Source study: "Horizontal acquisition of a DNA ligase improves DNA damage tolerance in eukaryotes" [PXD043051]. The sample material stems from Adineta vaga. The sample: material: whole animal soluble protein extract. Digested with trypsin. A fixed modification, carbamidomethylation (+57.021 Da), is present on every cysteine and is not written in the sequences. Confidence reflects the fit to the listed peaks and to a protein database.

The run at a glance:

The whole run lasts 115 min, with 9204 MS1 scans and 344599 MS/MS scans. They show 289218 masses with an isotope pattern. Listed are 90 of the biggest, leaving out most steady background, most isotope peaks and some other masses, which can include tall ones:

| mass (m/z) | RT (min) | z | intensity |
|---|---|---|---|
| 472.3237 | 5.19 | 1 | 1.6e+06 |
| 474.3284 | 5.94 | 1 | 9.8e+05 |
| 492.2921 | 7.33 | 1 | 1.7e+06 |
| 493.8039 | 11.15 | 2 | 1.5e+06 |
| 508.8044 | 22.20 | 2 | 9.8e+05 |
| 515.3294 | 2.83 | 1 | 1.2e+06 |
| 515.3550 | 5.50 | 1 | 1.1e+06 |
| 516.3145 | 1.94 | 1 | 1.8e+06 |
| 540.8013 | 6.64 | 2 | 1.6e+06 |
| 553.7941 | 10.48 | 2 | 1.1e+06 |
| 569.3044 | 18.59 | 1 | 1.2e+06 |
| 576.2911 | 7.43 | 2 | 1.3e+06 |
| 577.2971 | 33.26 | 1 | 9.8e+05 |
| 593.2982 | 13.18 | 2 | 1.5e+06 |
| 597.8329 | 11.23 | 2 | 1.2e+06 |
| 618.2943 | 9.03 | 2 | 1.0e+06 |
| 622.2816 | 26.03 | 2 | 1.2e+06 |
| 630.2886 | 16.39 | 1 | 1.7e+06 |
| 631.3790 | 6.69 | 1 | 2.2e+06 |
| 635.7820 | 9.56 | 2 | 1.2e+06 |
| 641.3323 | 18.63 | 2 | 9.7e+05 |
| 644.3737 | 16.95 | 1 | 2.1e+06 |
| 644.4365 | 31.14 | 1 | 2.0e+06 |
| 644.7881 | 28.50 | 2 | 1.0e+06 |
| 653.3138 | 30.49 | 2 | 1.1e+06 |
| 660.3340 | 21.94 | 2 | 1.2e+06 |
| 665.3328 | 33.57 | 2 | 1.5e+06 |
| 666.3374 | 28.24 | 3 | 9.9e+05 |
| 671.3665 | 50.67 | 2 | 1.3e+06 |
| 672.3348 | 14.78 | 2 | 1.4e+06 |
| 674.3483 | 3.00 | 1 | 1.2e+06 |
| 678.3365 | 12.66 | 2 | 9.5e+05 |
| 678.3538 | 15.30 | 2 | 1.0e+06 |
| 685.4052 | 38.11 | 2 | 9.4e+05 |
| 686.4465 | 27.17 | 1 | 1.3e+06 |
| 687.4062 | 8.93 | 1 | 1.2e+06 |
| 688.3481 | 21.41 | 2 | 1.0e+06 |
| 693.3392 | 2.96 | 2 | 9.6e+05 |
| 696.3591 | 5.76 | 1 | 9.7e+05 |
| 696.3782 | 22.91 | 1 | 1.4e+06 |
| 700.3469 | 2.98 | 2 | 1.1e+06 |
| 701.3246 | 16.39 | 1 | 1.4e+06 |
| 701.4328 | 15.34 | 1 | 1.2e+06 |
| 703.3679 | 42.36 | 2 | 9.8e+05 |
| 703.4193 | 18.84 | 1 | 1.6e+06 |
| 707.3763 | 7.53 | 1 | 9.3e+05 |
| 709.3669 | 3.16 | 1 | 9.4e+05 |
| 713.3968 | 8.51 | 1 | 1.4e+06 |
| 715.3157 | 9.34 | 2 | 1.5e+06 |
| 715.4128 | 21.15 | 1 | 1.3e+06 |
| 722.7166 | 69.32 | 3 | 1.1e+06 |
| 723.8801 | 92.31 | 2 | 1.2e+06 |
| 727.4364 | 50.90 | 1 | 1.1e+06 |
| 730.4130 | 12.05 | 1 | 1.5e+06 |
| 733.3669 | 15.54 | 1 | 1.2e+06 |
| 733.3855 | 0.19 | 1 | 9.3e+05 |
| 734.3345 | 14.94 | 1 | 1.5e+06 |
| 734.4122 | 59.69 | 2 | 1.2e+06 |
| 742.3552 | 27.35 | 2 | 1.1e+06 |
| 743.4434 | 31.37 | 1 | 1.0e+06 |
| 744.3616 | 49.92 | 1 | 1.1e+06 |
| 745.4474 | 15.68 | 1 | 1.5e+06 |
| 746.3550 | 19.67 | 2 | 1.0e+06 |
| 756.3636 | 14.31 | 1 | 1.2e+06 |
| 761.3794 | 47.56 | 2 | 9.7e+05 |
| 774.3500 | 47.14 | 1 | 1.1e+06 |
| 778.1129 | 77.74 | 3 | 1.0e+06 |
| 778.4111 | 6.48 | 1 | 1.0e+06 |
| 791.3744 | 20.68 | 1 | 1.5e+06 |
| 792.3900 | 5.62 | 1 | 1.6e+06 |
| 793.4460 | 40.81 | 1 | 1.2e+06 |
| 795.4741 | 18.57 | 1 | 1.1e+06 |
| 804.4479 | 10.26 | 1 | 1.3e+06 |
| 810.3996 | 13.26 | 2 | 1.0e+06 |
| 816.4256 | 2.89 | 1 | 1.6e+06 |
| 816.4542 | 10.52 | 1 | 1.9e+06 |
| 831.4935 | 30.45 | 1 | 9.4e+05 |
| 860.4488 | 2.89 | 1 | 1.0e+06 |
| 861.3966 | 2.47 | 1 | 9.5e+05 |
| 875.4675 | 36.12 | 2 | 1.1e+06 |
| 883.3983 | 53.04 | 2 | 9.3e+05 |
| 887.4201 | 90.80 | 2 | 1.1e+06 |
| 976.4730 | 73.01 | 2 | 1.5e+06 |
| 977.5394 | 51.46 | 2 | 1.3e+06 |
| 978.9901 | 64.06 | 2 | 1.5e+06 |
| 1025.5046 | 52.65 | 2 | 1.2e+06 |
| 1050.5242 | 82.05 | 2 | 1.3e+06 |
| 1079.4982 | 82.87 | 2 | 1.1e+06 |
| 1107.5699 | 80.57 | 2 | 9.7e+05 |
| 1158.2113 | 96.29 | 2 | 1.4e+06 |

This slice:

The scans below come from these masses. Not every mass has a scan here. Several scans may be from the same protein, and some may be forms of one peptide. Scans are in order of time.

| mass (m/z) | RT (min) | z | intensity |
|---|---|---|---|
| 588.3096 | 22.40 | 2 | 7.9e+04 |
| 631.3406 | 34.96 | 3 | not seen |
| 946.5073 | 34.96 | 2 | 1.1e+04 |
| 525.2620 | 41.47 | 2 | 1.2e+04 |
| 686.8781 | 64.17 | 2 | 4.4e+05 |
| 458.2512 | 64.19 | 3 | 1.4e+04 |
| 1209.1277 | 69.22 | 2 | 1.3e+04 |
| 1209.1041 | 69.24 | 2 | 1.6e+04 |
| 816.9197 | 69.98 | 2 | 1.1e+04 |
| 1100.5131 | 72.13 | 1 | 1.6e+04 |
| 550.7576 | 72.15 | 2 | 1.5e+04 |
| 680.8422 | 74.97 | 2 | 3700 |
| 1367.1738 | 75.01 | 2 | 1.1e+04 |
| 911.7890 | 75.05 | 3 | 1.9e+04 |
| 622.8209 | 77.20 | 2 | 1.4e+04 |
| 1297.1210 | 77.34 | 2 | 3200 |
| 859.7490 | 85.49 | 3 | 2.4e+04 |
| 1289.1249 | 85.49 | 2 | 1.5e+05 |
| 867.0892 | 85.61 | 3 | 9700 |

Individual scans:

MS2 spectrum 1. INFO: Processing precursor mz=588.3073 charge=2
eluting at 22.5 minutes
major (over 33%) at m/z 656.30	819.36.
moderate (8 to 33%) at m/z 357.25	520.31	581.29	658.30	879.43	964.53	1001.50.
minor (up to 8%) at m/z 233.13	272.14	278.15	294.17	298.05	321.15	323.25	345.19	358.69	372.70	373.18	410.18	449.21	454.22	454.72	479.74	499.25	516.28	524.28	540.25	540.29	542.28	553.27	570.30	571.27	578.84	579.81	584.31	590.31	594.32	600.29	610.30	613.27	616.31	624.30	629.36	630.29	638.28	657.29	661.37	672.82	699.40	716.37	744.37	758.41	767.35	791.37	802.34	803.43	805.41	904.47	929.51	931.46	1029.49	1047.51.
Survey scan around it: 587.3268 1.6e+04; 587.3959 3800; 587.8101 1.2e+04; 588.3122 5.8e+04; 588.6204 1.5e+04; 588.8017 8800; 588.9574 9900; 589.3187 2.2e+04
Assignments: 357.25 (y3 +PLK); 520.31 (y4 +Y); 803.43 (y7 +PAD); 904.47 (y8 +T); 272.14 (b2 +DR); 373.18 (b3 +T); 656.30 (b6 +PAD); 819.36 (b7 +Y); 410.18 (b7++); 1029.49 (b9 +PL); 638.28 (b6-H2O); 802.34 (b7-NH3); 345.19 (a3); 1001.50 (a9)
Candidate peptides: {"DRTPADYPLK": "98%"}
Protein: Uncharacterized protein (XAT740_LOCUS8092, A0A813ZP92, Adineta ricciae)

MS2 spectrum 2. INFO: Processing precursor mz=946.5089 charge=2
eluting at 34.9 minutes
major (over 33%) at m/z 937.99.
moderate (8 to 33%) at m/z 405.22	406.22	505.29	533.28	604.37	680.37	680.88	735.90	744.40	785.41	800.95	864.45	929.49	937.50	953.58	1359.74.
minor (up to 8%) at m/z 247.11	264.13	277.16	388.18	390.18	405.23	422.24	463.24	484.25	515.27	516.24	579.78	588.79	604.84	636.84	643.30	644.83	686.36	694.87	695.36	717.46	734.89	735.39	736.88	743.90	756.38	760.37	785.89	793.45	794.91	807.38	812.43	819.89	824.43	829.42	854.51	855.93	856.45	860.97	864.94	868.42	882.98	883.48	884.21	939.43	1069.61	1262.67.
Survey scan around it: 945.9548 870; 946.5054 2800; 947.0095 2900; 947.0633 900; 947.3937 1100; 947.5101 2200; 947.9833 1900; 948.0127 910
Assignments: 406.22 (y4); 505.29 (y5 +V); 604.37 (y6 +V); 717.46 (y7 +I); 854.51 (y8 +H); 953.58 (y9 +V); 1262.67 (y12 +GHD); 1359.74 (y13 +P); 680.37 (y13++); 744.40 (y14++ +Q); 800.95 (y15++ +I); 405.22 (b3 +QYI); 533.28 (b4 +Q); 939.43 (b8); 644.83 (b11++ +VHI); 743.90 (b13++ +VV); 735.90 (y14-NH3++); 388.18 (b3-NH3); 515.27 (b4-H2O); 516.24 (b4-NH3); 807.38 (b7-NH3); 579.78 (b10-NH3++); 734.89 (b13-H2O++); 735.39 (b13-NH3++); 785.41 (b14-H2O++); 785.89 (b14-NH3++); 829.42 (b15-NH3++); 864.45 (b16-H2O++); 864.94 (b16-NH3++); 264.13 (a2); 937.50 (prec-H2O++); 937.99 (prec-NH3++); 277.16 (int. YI); 643.30 (int. PGHDVH); 680.88 (y13++ isotope)
Candidate peptides: {"QYIQPGHDVHIVVTSAK": "99%"}
Protein: Uncharacterized protein (XAT740_LOCUS8092, A0A813ZP92, Adineta ricciae)

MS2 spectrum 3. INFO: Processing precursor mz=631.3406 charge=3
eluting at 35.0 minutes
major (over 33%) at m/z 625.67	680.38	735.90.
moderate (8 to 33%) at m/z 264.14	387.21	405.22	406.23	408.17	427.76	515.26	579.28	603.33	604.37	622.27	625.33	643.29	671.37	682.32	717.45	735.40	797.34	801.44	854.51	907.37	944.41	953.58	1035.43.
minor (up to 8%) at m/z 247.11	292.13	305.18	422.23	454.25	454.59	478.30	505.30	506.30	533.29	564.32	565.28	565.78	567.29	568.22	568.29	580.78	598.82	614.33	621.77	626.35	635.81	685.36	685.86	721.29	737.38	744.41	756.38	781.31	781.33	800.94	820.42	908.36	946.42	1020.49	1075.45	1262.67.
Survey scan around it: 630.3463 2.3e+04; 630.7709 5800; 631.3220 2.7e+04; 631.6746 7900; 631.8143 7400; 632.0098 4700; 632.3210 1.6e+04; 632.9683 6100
Same neutral mass as scan 2, in a different charge state and at about the same time. The peaks in common include scan 2's y6, y7, y8, y9, y12, y13++, y14++ and y15++.
Assignments: 305.18 (y3 +SAK); 406.23 (y4 +T); 505.30 (y5 +V); 604.37 (y6 +V); 717.45 (y7 +I); 854.51 (y8 +H); 427.76 (y8++); 953.58 (y9 +V); 603.33 (y11++ +HD); 1262.67 (y12 +G); 680.38 (y13++ +P); 744.41 (y14++ +Q); 800.94 (y15++ +I); 292.13 (b2 +QY); 405.22 (b3 +I); 671.37 (y13-H2O++); 735.40 (y14-H2O++); 735.90 (y14-NH3++); 387.21 (b3-H2O); 515.26 (b4-H2O); 1020.49 (b9-H2O); 579.28 (b10-H2O++); 635.81 (b11-H2O++); 685.36 (b12-H2O++); 264.14 (a2); 625.33 (prec-H2O+++); 625.67 (prec-NH3+++); 685.86 (b12-H2O++ isotope)
Candidate peptides: {"QYIQPGHDVHIVVTSAK": "99%"}
Protein: Uncharacterized protein (XAT740_LOCUS8092, A0A813ZP92, Adineta ricciae)
Further peaks fit a co-eluting peptide: QGMFDDTYQR (2+), giving 567.29 (y4); 682.32 (y5); 797.34 (y6); 944.41 (y7); 1075.45 (y8)

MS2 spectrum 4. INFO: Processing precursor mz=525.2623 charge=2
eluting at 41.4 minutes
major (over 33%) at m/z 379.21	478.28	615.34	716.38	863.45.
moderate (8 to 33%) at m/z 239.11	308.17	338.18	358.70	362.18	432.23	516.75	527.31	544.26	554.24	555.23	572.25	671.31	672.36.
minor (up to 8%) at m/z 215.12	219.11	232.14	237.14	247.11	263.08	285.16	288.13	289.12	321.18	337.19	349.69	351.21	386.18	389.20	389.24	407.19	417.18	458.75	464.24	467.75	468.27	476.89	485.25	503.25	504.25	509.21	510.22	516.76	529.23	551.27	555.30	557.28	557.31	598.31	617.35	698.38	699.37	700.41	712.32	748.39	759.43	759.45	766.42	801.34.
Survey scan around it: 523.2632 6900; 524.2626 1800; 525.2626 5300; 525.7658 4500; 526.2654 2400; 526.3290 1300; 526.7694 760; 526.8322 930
Assignments: 232.14 (y2 +GR); 379.21 (y3 +F); 478.28 (y4 +V); 615.34 (y5 +H); 308.17 (y5++); 716.38 (y6 +T); 358.70 (y6++); 863.45 (y7 +F); 432.23 (y7++); 467.75 (y8++ +A); 572.25 (b5); 671.31 (b6 +V); 215.12 (y2-NH3); 362.18 (y3-NH3); 598.31 (y5-NH3); 698.38 (y6-H2O); 349.69 (y6-H2O++); 458.75 (y8-H2O++); 417.18 (b4-H2O); 554.24 (b5-H2O); 516.75 (prec-NH3++); 237.14 (int. HV); 239.11 (int. TH); 338.18 (int. THV); 386.18 (int. FTH); 485.25 (int. FTHV)
Candidate peptides: {"DAFTHVFGR": "99%"}
Protein: Uncharacterized protein (XAT740_LOCUS8092, A0A813ZP92, Adineta ricciae)

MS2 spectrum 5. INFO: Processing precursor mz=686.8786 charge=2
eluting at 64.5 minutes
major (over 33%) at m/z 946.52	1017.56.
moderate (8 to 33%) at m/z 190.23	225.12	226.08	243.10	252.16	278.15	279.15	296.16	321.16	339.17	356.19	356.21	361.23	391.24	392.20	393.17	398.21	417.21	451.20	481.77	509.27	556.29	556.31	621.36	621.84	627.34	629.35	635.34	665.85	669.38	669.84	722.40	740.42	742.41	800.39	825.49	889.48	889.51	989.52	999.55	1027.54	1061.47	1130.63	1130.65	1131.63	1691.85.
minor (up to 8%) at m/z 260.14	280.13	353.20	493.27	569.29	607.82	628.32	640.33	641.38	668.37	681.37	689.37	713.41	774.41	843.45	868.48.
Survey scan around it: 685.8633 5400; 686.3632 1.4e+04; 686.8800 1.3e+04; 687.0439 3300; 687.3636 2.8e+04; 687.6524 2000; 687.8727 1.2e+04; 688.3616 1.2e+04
Assignments: 278.15 (y2 +MK); 391.24 (y3 +L); 629.35 (y5 +TH); 889.51 (y7 +FI); 946.52 (y8 +G); 1017.56 (y9 +A); 1130.65 (y10 +I); 356.19 (b3 +NQI); 260.14 (y2-H2O); 999.55 (y9-H2O); 226.08 (b2-NH3); 339.17 (b3-NH3)
Candidate peptides: {"NQIAGFITHLMK": "99%"}
Protein: Small ribosomal subunit protein eS17 (EDS130_LOCUS29502, A0A815BZB1, Adineta ricciae)

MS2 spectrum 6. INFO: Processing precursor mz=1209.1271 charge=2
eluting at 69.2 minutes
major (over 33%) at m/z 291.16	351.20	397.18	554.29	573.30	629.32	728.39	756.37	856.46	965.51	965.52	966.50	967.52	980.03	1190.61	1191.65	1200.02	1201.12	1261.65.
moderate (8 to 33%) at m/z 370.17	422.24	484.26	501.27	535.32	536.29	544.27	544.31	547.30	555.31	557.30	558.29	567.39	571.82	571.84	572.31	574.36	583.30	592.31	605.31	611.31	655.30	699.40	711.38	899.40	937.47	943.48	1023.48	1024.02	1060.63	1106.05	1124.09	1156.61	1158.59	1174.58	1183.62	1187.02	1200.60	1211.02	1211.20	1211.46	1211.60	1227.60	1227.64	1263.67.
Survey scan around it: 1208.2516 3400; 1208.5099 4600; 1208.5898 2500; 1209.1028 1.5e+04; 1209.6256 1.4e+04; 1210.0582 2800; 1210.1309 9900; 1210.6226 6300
Assignments: 351.20 (y3 +GFK); 422.24 (y4 +A); 965.51 (y9); 1190.61 (y11 +PQ); 1261.65 (y12 +A); 980.03 (y19++); 572.31 (b6); 629.32 (b7 +G); 728.39 (b8 +V); 856.46 (b9 +Q); 943.48 (b10 +S); 1156.61 (b12 +NV); 1227.64 (b13 +A); 554.29 (b6-H2O); 611.31 (b7-H2O); 711.38 (b8-NH3); 544.31 (a6); 1200.60 (prec-NH3++); 544.27 (int. PIGFE)
Candidate peptides: {"ATTQGIGVQSNVAPQPIGFEAGFK": "90%"}
Protein: Uncharacterized protein (XAT740_LOCUS8092, A0A813ZP92, Adineta ricciae)

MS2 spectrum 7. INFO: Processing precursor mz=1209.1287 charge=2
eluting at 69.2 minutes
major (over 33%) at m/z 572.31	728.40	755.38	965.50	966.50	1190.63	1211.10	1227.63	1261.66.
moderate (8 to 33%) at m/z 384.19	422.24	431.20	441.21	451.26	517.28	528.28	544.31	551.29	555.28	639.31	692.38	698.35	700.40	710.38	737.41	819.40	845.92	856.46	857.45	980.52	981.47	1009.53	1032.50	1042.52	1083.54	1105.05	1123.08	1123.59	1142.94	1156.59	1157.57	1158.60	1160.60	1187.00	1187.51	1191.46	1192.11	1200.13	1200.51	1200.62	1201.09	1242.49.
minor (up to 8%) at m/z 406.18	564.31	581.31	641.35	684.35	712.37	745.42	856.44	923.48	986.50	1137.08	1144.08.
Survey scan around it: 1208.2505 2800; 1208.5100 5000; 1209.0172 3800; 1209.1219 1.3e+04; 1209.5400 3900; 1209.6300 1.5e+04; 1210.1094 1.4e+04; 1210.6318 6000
Same precursor as scan 6 and at about the same time. The peaks in common include scan 6's b8, b9, b12, b13, y4, y9, y11 and y12.
Assignments: 422.24 (y4); 551.29 (y5 +E); 698.35 (y6 +F); 755.38 (y7 +G); 965.50 (y9 +PI); 1190.63 (y11 +PQ); 1261.66 (y12 +A); 923.48 (y18++); 1123.08 (y22++); 572.31 (b6); 728.40 (b8 +GV); 856.46 (b9 +Q); 1156.59 (b12 +SNV); 1227.63 (b13 +A); 384.19 (b4-H2O); 441.21 (b5-H2O); 555.28 (b6-NH3); 710.38 (b8-H2O); 544.31 (a6); 700.40 (a8); 1200.13 (prec-H2O++); 1200.62 (prec-NH3++); 966.50 (y9 isotope)
Candidate peptides: {"ATTQGIGVQSNVAPQPIGFEAGFK": "90%"}
Protein: Uncharacterized protein (XAT740_LOCUS8092, A0A813ZP92, Adineta ricciae)

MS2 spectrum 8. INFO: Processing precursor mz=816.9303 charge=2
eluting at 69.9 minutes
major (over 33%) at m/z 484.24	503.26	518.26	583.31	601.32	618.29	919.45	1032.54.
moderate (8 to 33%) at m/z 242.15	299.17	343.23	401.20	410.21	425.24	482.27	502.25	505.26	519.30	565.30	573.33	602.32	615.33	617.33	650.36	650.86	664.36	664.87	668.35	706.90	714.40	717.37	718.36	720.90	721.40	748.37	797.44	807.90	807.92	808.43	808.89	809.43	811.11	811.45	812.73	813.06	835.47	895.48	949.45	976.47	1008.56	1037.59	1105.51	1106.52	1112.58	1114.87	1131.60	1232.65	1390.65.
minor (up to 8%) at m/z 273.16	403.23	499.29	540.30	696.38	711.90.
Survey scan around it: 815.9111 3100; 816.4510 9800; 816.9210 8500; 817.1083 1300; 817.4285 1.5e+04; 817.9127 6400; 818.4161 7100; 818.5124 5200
Assignments: 503.26 (y4); 618.29 (y5 +D); 919.45 (y8 +TTV); 1032.54 (y9 +I); 1131.60 (y10 +V); 1232.65 (y11 +T); 401.20 (b4); 502.25 (b5 +T); 601.32 (b6 +V); 714.40 (b7 +I); 484.24 (b5-H2O); 583.31 (b6-H2O); 797.44 (b8-H2O); 1112.58 (b11-H2O); 573.33 (a6); 807.92 (prec-H2O++); 808.43 (prec-H2O++ isotope)
Candidate peptides: {"TGIETVITTVDPQMK": "99%"}
Protein: Uncharacterized protein (XAT740_LOCUS8092, A0A813ZP92, Adineta ricciae)
Further peaks fit a co-eluting peptide: LQGEVEDLMVDVER (2+), giving 242.15 (b2); 299.17 (b3); 403.23 (y3); 617.33 (y5); 748.37 (y6); 976.47 (y8); 1105.51 (y9); 1390.65 (y12)

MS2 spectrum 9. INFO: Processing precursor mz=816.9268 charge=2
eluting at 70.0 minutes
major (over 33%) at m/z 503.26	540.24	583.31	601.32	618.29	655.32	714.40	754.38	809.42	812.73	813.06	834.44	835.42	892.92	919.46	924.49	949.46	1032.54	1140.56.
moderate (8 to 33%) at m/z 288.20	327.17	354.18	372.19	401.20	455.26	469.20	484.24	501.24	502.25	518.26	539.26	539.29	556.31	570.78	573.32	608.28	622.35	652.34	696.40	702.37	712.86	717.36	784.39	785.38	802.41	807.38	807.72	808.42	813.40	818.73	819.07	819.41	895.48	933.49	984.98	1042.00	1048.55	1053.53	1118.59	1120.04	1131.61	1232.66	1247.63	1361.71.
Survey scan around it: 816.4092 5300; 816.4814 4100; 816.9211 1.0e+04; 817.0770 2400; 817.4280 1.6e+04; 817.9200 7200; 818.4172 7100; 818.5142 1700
The same precursor as scan 8 and at about the same time. Recurring here: that scan's b6, b7, y4, y5, y8, y9, y10 and y11.
Assignments: 503.26 (y4); 618.29 (y5 +D); 717.36 (y6 +V); 919.46 (y8 +TT); 1032.54 (y9 +I); 1131.61 (y10 +V); 1232.66 (y11 +T); 1361.71 (y12 +E); 401.20 (b4); 502.25 (b5 +T); 601.32 (b6 +V); 714.40 (b7 +I); 484.24 (b5-H2O); 583.31 (b6-H2O); 696.40 (b7-H2O); 573.32 (a6); 808.42 (prec-NH3++)
Candidate peptides: {"TGIETVITTVDPQMK": "99%"}
Protein: Uncharacterized protein (XAT740_LOCUS8092, A0A813ZP92, Adineta ricciae)

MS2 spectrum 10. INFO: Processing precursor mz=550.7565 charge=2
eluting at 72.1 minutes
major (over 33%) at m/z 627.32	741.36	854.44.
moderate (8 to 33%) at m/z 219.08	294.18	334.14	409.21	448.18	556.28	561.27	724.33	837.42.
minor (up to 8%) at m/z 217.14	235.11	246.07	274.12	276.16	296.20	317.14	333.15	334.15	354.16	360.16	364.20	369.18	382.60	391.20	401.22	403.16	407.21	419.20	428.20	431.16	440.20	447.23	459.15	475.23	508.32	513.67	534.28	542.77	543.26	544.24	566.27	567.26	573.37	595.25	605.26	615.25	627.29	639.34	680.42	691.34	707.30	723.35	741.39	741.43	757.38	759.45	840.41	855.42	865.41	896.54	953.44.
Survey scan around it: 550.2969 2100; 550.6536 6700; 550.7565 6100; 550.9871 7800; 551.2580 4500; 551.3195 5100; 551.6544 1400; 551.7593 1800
Assignments: 294.18 (y2 +FK); 409.21 (y3 +D); 556.28 (y4 +F); 627.32 (y5 +A); 741.36 (y6 +N); 854.44 (y7 +L); 360.16 (b3 +DML); 391.20 (y3-H2O); 723.35 (y6-H2O); 724.33 (y6-NH3); 837.42 (y7-NH3); 419.20 (y7-NH3++); 219.08 (a2); 448.18 (int. NAFD)
Candidate peptides: {"DMLNAFDFK": "99%"}
Protein: Small ribosomal subunit protein eS17 (EDS130_LOCUS29502, A0A815BZB1, Adineta ricciae)

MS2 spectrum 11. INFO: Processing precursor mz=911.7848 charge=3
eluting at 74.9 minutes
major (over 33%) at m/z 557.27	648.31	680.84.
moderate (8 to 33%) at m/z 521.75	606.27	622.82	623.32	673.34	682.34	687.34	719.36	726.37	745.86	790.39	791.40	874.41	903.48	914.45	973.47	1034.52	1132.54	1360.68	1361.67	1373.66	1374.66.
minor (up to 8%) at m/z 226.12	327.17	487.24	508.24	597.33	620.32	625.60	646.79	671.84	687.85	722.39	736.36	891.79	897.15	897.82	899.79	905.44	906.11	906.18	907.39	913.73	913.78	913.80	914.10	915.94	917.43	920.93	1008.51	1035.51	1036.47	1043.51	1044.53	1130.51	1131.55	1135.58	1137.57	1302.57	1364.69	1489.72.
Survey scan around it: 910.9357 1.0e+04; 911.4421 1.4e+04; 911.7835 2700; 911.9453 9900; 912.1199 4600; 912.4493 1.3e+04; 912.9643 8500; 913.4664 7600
Assignments: 606.27 (y5); 719.36 (y6 +I); 790.39 (y7 +A); 903.48 (y8 +I); 1034.52 (y9 +M); 1135.58 (y10 +T); 1360.68 (y12 +PQ); 680.84 (y12++); 1489.72 (y13 +E); 1043.51 (y19++); 648.31 (b5); 874.41 (b7 +PE); 973.47 (b8 +V); 487.24 (b8++); 1131.55 (b10 +SA); 622.82 (b11++ +L); 1373.66 (b12 +E); 687.34 (b12++); 915.94 (b16++); 623.32 (y11-H2O++); 671.84 (y12-H2O++); 736.36 (y13-H2O++); 521.75 (b9-H2O++); 557.27 (b10-H2O++); 620.32 (a5); 906.11 (prec-NH3+++); 226.12 (int. PQ); 327.17 (int. PQT); 597.33 (int. PEVSAL); 1132.54 (b10 isotope); 1361.67 (y12 isotope); 1374.66 (b12 isotope)
Candidate peptides: {"RDNYVPEVSALEPQTMIAIDQDTK": "99%"}
Protein: Small ribosomal subunit protein eS17 (EDS130_LOCUS29502, A0A815BZB1, Adineta ricciae)

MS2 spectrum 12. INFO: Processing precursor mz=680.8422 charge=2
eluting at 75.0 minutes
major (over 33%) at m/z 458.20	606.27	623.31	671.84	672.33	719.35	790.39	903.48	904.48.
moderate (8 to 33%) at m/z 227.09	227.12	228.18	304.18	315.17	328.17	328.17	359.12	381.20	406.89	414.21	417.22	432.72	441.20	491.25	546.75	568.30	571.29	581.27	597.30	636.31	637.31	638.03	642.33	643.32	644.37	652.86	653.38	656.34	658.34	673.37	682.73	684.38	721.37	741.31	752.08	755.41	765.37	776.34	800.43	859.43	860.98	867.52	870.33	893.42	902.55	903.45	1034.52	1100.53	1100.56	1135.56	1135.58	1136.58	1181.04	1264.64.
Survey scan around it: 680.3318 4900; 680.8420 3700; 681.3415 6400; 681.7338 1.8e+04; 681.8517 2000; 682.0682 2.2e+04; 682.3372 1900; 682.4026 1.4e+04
Compared with scan 11, this peptide measures about 1372.66 Da lighter. Shared peaks include that scan's y5, y6, y7, y8, y9 and y10.
Assignments: 491.25 (y4); 606.27 (y5 +D); 719.35 (y6 +I); 790.39 (y7 +A); 903.48 (y8 +I); 1034.52 (y9 +M); 1135.56 (y10 +T); 568.30 (y10++); 458.20 (b4); 571.29 (b5 +I); 642.33 (b6 +A); 755.41 (b7 +I); 623.31 (y11-H2O++); 671.84 (prec-H2O++); 672.33 (prec-NH3++); 359.12 (int. DQD); 417.22 (int. TMIA); 904.48 (y8 isotope)
Candidate peptides: {"PQTMIAIDQDTK": "99%"}
Protein: Small ribosomal subunit protein eS17 (EDS130_LOCUS29502, A0A815BZB1, Adineta ricciae)

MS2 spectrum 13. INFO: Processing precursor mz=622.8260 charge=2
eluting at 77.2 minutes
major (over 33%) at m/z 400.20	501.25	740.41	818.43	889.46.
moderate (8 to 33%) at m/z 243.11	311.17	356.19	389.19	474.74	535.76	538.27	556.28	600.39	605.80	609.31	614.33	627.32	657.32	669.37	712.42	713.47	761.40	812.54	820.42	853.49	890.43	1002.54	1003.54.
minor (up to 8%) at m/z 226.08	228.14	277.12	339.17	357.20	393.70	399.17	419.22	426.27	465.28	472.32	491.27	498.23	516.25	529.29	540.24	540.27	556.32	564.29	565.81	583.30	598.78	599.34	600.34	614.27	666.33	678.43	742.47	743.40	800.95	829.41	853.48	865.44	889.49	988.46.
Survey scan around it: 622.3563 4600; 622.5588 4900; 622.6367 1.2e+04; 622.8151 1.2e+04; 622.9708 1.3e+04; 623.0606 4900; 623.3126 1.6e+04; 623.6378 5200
Compared with scan 5, the neutral mass is about 128.11 Da lighter. Shared peaks include that scan's b3. Shifted by that mass: scan 5's y5 to 501.25 (y4 here), y7 to 761.40 (y6 here), y8 to 818.43 (y7 here), y9 to 889.46 (y8 here), y10 to 1002.54 (y9 here).
Assignments: 400.20 (y3 +HLM); 501.25 (y4 +T); 614.33 (y5 +I); 761.40 (y6 +F); 818.43 (y7 +G); 889.46 (y8 +A); 1002.54 (y9 +I); 565.81 (y10++ +Q); 243.11 (b2 +NQ); 356.19 (b3 +I); 743.40 (y6-H2O); 226.08 (b2-NH3); 339.17 (b3-NH3); 465.28 (int. ITHL); 1003.54 (y9 isotope)
Candidate peptides: {"NQIAGFITHLM": "99%"}
Protein: Small ribosomal subunit protein eS17 (EDS130_LOCUS29502, A0A815BZB1, Adineta ricciae)

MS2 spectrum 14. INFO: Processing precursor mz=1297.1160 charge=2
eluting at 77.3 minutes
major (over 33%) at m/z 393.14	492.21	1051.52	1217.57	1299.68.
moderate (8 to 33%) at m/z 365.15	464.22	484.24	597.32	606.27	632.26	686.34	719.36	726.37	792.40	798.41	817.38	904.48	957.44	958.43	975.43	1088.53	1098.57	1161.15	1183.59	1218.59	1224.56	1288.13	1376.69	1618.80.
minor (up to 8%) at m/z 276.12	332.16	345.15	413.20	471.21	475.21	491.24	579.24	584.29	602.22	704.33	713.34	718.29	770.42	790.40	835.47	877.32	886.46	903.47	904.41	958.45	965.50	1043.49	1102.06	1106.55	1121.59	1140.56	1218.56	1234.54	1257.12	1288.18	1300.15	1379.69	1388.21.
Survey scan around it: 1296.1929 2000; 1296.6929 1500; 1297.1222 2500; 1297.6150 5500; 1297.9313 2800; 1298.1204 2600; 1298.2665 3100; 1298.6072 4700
Relative to scan 11, the neutral mass is about 140.12 Da lighter. The peaks in common include scan 11's y5, y6, y7 and y8.
Assignments: 491.24 (y4); 606.27 (y5 +D); 719.36 (y6 +I); 790.40 (y7 +A); 903.47 (y8 +I); 1376.69 (y12); 1618.80 (y14 +LE); 1051.52 (y19++); 393.14 (b3 +DNY); 492.21 (b4 +V); 718.29 (b6 +PE); 817.38 (b7 +V); 904.41 (b8 +S); 975.43 (b9 +A); 1088.53 (b10 +L); 1217.57 (b11 +E); 886.46 (y8-NH3); 957.44 (b9-H2O); 958.43 (b9-NH3); 365.15 (a3); 464.22 (a4); 1288.13 (prec-H2O++); 332.16 (int. M(ox)IA); 597.32 (int. PEVSAL)
Candidate peptides: {"DNYVPEVSALEPQTM(ox)IAIDQDTK": "85%", "DNYVPEVSALEP(ox)QTMIAIDQDTK": "10%"}
The peaks do not settle the modification site.
Protein: Small ribosomal subunit protein eS17 (EDS130_LOCUS29502, A0A815BZB1, Adineta ricciae)

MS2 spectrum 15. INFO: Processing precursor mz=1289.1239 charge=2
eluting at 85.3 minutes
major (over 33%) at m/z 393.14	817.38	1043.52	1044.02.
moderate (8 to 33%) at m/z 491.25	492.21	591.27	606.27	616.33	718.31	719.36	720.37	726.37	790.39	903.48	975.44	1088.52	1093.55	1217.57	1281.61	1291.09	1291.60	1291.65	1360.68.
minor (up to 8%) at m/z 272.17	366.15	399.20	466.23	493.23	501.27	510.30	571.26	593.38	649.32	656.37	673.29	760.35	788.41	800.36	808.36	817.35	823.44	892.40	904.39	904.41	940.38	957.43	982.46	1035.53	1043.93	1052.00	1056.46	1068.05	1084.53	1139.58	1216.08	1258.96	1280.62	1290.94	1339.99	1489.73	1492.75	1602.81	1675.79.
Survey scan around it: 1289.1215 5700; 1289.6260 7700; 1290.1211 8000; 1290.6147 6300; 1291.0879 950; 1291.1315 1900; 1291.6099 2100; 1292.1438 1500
Against scan 14, the neutral mass is about 15.98 Da lighter. Recurring here: that scan's b9, b10, b11, y4, y5, y6, y7 and y8. Moved by the same mass, divided by the ion's charge: scan 14's y12 to 1360.68, y14 to 1602.81, y19++ to 1043.52.
Assignments: 491.25 (y4); 606.27 (y5 +D); 719.36 (y6 +I); 790.39 (y7 +A); 903.48 (y8 +I); 1360.68 (y12); 1489.73 (y13 +E); 1602.81 (y14 +L); 1043.52 (y19++); 393.14 (b3 +DNY); 492.21 (b4 +V); 718.31 (b6 +PE); 817.38 (b7 +V); 904.41 (b8 +S); 975.44 (b9 +A); 1088.52 (b10 +L); 1217.57 (b11 +E); 1084.53 (y20-NH3++); 800.36 (b7-NH3); 957.43 (b9-H2O); 1280.62 (prec-NH3++); 1044.02 (y19++ isotope)
Candidate peptides: {"DNYVPEVSALEPQTMIAIDQDTK": "99%"}
Protein: Small ribosomal subunit protein eS17 (EDS130_LOCUS29502, A0A815BZB1, Adineta ricciae)

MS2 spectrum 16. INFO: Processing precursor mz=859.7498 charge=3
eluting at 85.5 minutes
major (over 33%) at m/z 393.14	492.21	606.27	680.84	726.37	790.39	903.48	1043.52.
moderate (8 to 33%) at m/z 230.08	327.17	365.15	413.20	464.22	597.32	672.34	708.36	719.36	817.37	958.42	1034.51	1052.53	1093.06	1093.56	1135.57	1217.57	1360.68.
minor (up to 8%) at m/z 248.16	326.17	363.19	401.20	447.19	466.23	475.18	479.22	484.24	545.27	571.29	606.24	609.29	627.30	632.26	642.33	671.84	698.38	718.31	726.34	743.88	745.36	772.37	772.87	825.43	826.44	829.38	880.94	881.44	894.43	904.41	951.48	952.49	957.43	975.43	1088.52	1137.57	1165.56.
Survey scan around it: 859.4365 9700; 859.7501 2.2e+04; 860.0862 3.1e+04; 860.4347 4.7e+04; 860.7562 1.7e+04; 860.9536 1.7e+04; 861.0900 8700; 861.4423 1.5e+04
The same neutral mass as scan 15, at another charge and at about the same time. Shared peaks include scan 15's b10, b11, y5, y6, y7, y8, y12 and y19++.
Assignments: 248.16 (y2 +TK); 363.19 (y3 +D); 606.27 (y5 +DQ); 719.36 (y6 +I); 790.39 (y7 +A); 903.48 (y8 +I); 1034.51 (y9 +M); 1135.57 (y10 +T); 1360.68 (y12 +PQ); 680.84 (y12++); 745.36 (y13++ +E); 880.94 (y16++ +SAL); 1043.52 (y19++ +PEV); 1093.06 (y20++ +V); 230.08 (b2 +DN); 393.14 (b3 +Y); 492.21 (b4 +V); 718.31 (b6 +PE); 817.37 (b7 +V); 904.41 (b8 +S); 975.43 (b9 +A); 1088.52 (b10 +L); 1217.57 (b11 +E); 671.84 (y12-H2O++); 672.34 (y12-NH3++); 475.18 (b4-NH3); 957.43 (b9-H2O); 958.42 (b9-NH3); 365.15 (a3); 326.17 (int. VPE); 401.20 (int. SALE); 413.20 (int. PEVS); 484.24 (int. PEVSA); 571.29 (int. PQTMI); 597.32 (int. PEVSAL); 642.33 (int. PQTMIA); 881.44 (y16++ isotope); 1093.56 (y20++ isotope)
Candidate peptides: {"DNYVPEVSALEPQTMIAIDQDTK": "99%"}
Protein: Small ribosomal subunit protein eS17 (EDS130_LOCUS29502, A0A815BZB1, Adineta ricciae)

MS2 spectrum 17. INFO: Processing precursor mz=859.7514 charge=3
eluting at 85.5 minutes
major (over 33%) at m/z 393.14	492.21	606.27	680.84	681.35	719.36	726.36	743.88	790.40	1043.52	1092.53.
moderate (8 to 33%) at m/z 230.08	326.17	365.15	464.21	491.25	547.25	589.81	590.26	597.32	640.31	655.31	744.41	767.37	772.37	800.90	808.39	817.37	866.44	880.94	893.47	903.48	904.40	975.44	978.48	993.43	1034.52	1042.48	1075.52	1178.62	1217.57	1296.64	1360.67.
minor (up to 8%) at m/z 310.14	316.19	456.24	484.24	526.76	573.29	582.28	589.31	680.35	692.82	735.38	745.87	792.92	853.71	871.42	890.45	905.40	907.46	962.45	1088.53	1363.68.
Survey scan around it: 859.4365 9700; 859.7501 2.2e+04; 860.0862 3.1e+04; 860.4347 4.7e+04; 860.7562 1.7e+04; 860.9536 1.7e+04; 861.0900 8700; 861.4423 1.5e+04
The same neutral mass as scan 15, in a different charge state and at about the same time. The peaks in common include that scan's b11, y4, y5, y6, y7, y8, y12 and y19++.
Assignments: 491.25 (y4); 606.27 (y5 +D); 719.36 (y6 +I); 790.40 (y7 +A); 903.48 (y8 +I); 1034.52 (y9 +M); 1360.67 (y12 +PQT); 680.84 (y12++); 880.94 (y16++); 1043.52 (y19++ +PEV); 230.08 (b2 +DN); 393.14 (b3 +Y); 492.21 (b4 +V); 817.37 (b7 +PEV); 904.40 (b8 +S); 975.44 (b9 +A); 1088.53 (b10 +L); 1217.57 (b11 +E); 365.15 (a3); 464.21 (a4); 326.17 (int. VPE); 484.24 (int. PEVSA); 597.32 (int. PEVSAL); 681.35 (y12++ isotope)
Candidate peptides: {"DNYVPEVSALEPQTMIAIDQDTK": "99%"}
Protein: Small ribosomal subunit protein eS17 (EDS130_LOCUS29502, A0A815BZB1, Adineta ricciae)

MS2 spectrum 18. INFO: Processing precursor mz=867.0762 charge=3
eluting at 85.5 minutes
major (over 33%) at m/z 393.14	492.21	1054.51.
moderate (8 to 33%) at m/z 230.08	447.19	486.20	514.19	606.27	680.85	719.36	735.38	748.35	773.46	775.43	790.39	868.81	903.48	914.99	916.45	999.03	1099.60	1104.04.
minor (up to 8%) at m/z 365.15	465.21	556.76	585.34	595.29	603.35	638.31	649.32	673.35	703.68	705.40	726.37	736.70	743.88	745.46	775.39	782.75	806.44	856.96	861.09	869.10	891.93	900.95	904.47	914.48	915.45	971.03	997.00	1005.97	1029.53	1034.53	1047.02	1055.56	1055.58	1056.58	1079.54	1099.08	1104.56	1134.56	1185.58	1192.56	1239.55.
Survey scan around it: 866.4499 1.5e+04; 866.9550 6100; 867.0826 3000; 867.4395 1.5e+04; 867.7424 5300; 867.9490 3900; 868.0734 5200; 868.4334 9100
Compared with scan 15, the neutral mass is about 21.97 Da heavier. Shared peaks include that scan's b3, b4, y5, y6, y7 and y8. Moved by the same mass, divided by the ion's charge: scan 15's b11 to 1239.55, y19++ to 1054.51.
Assignments: 606.27 (y5); 719.36 (y6 +I); 790.39 (y7 +A); 903.48 (y8 +I); 1034.53 (y9 +M); 680.85 (y12++ +PQT); 891.93 (y16++); 1005.97 (y18++ +EV); 1054.51 (y19++ +P); 1104.04 (y20++ +V); 1185.58 (y21++ +Y); 230.08 (b2 +DN); 393.14 (b3 +Y); 492.21 (b4 +V); 1239.55 (b11); 365.15 (a3); 861.09 (prec-H2O+++)
Candidate peptides: {"DNYVPEVSALEPQTMIAIDQDTK with a sodium ion in place of a proton (+21.982 Da); the site is not settled": "90%"}
Protein: Small ribosomal subunit protein eS17 (EDS130_LOCUS29502, A0A815BZB1, Adineta ricciae)

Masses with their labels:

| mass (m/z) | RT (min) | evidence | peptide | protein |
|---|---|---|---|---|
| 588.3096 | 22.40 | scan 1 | DRTPADYPLK | Uncharacterized protein (A0A813ZP92) |
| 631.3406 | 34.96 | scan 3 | QYIQPGHDVHIVVTSAK | Uncharacterized protein (A0A813ZP92) |
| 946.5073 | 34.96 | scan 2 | QYIQPGHDVHIVVTSAK | Uncharacterized protein (A0A813ZP92) |
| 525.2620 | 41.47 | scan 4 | DAFTHVFGR | Uncharacterized protein (A0A813ZP92) |
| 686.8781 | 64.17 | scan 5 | NQIAGFITHLMK | Small ribosomal subunit protein eS17 (A0A815BZB1) |
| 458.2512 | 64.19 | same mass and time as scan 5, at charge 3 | NQIAGFITHLMK | Small ribosomal subunit protein eS17 (A0A815BZB1) |
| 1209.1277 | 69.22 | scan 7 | ATTQGIGVQSNVAPQPIGFEAGFK | Uncharacterized protein (A0A813ZP92) |
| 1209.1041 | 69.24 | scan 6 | ATTQGIGVQSNVAPQPIGFEAGFK | Uncharacterized protein (A0A813ZP92) |
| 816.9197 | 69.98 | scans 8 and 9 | TGIETVITTVDPQMK | Uncharacterized protein (A0A813ZP92) |
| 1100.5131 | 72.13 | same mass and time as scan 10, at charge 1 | DMLNAFDFK | Small ribosomal subunit protein eS17 (A0A815BZB1) |
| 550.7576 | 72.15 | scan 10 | DMLNAFDFK | Small ribosomal subunit protein eS17 (A0A815BZB1) |
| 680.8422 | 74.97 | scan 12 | PQTMIAIDQDTK | Small ribosomal subunit protein eS17 (A0A815BZB1) |
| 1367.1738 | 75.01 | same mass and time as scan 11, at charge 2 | RDNYVPEVSALEPQTMIAIDQDTK | Small ribosomal subunit protein eS17 (A0A815BZB1) |
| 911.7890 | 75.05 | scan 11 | RDNYVPEVSALEPQTMIAIDQDTK | Small ribosomal subunit protein eS17 (A0A815BZB1) |
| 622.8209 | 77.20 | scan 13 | NQIAGFITHLM | Small ribosomal subunit protein eS17 (A0A815BZB1) |
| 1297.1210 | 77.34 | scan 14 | DNYVPEVSALEPQTM(ox)IAIDQDTK (site uncertain) | Small ribosomal subunit protein eS17 (A0A815BZB1) |
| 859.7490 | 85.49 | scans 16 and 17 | DNYVPEVSALEPQTMIAIDQDTK | Small ribosomal subunit protein eS17 (A0A815BZB1) |
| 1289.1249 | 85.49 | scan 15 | DNYVPEVSALEPQTMIAIDQDTK | Small ribosomal subunit protein eS17 (A0A815BZB1) |
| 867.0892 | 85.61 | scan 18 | DNYVPEVSALEPQTMIAIDQDTK, carrying a sodium ion in place of a proton (+21.982 Da) at an undetermined site | Small ribosomal subunit protein eS17 (A0A815BZB1) |

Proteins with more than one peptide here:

- Scans 1, 2, 3, 4, 6, 7, 8 and 9: 5 peptides of Uncharacterized protein (XAT740_LOCUS8092, A0A813ZP92, Adineta ricciae). These scans cover residues 378-409, 418-450 and 522-531 of its 942 residues.
- Scans 5, 10, 11, 12, 13, 14, 15, 16, 17 and 18: 6 peptides of Small ribosomal subunit protein eS17 (EDS130_LOCUS29502, A0A815BZB1, Adineta ricciae). These scans cover residues 48-59 and 81-113 of its 152 residues.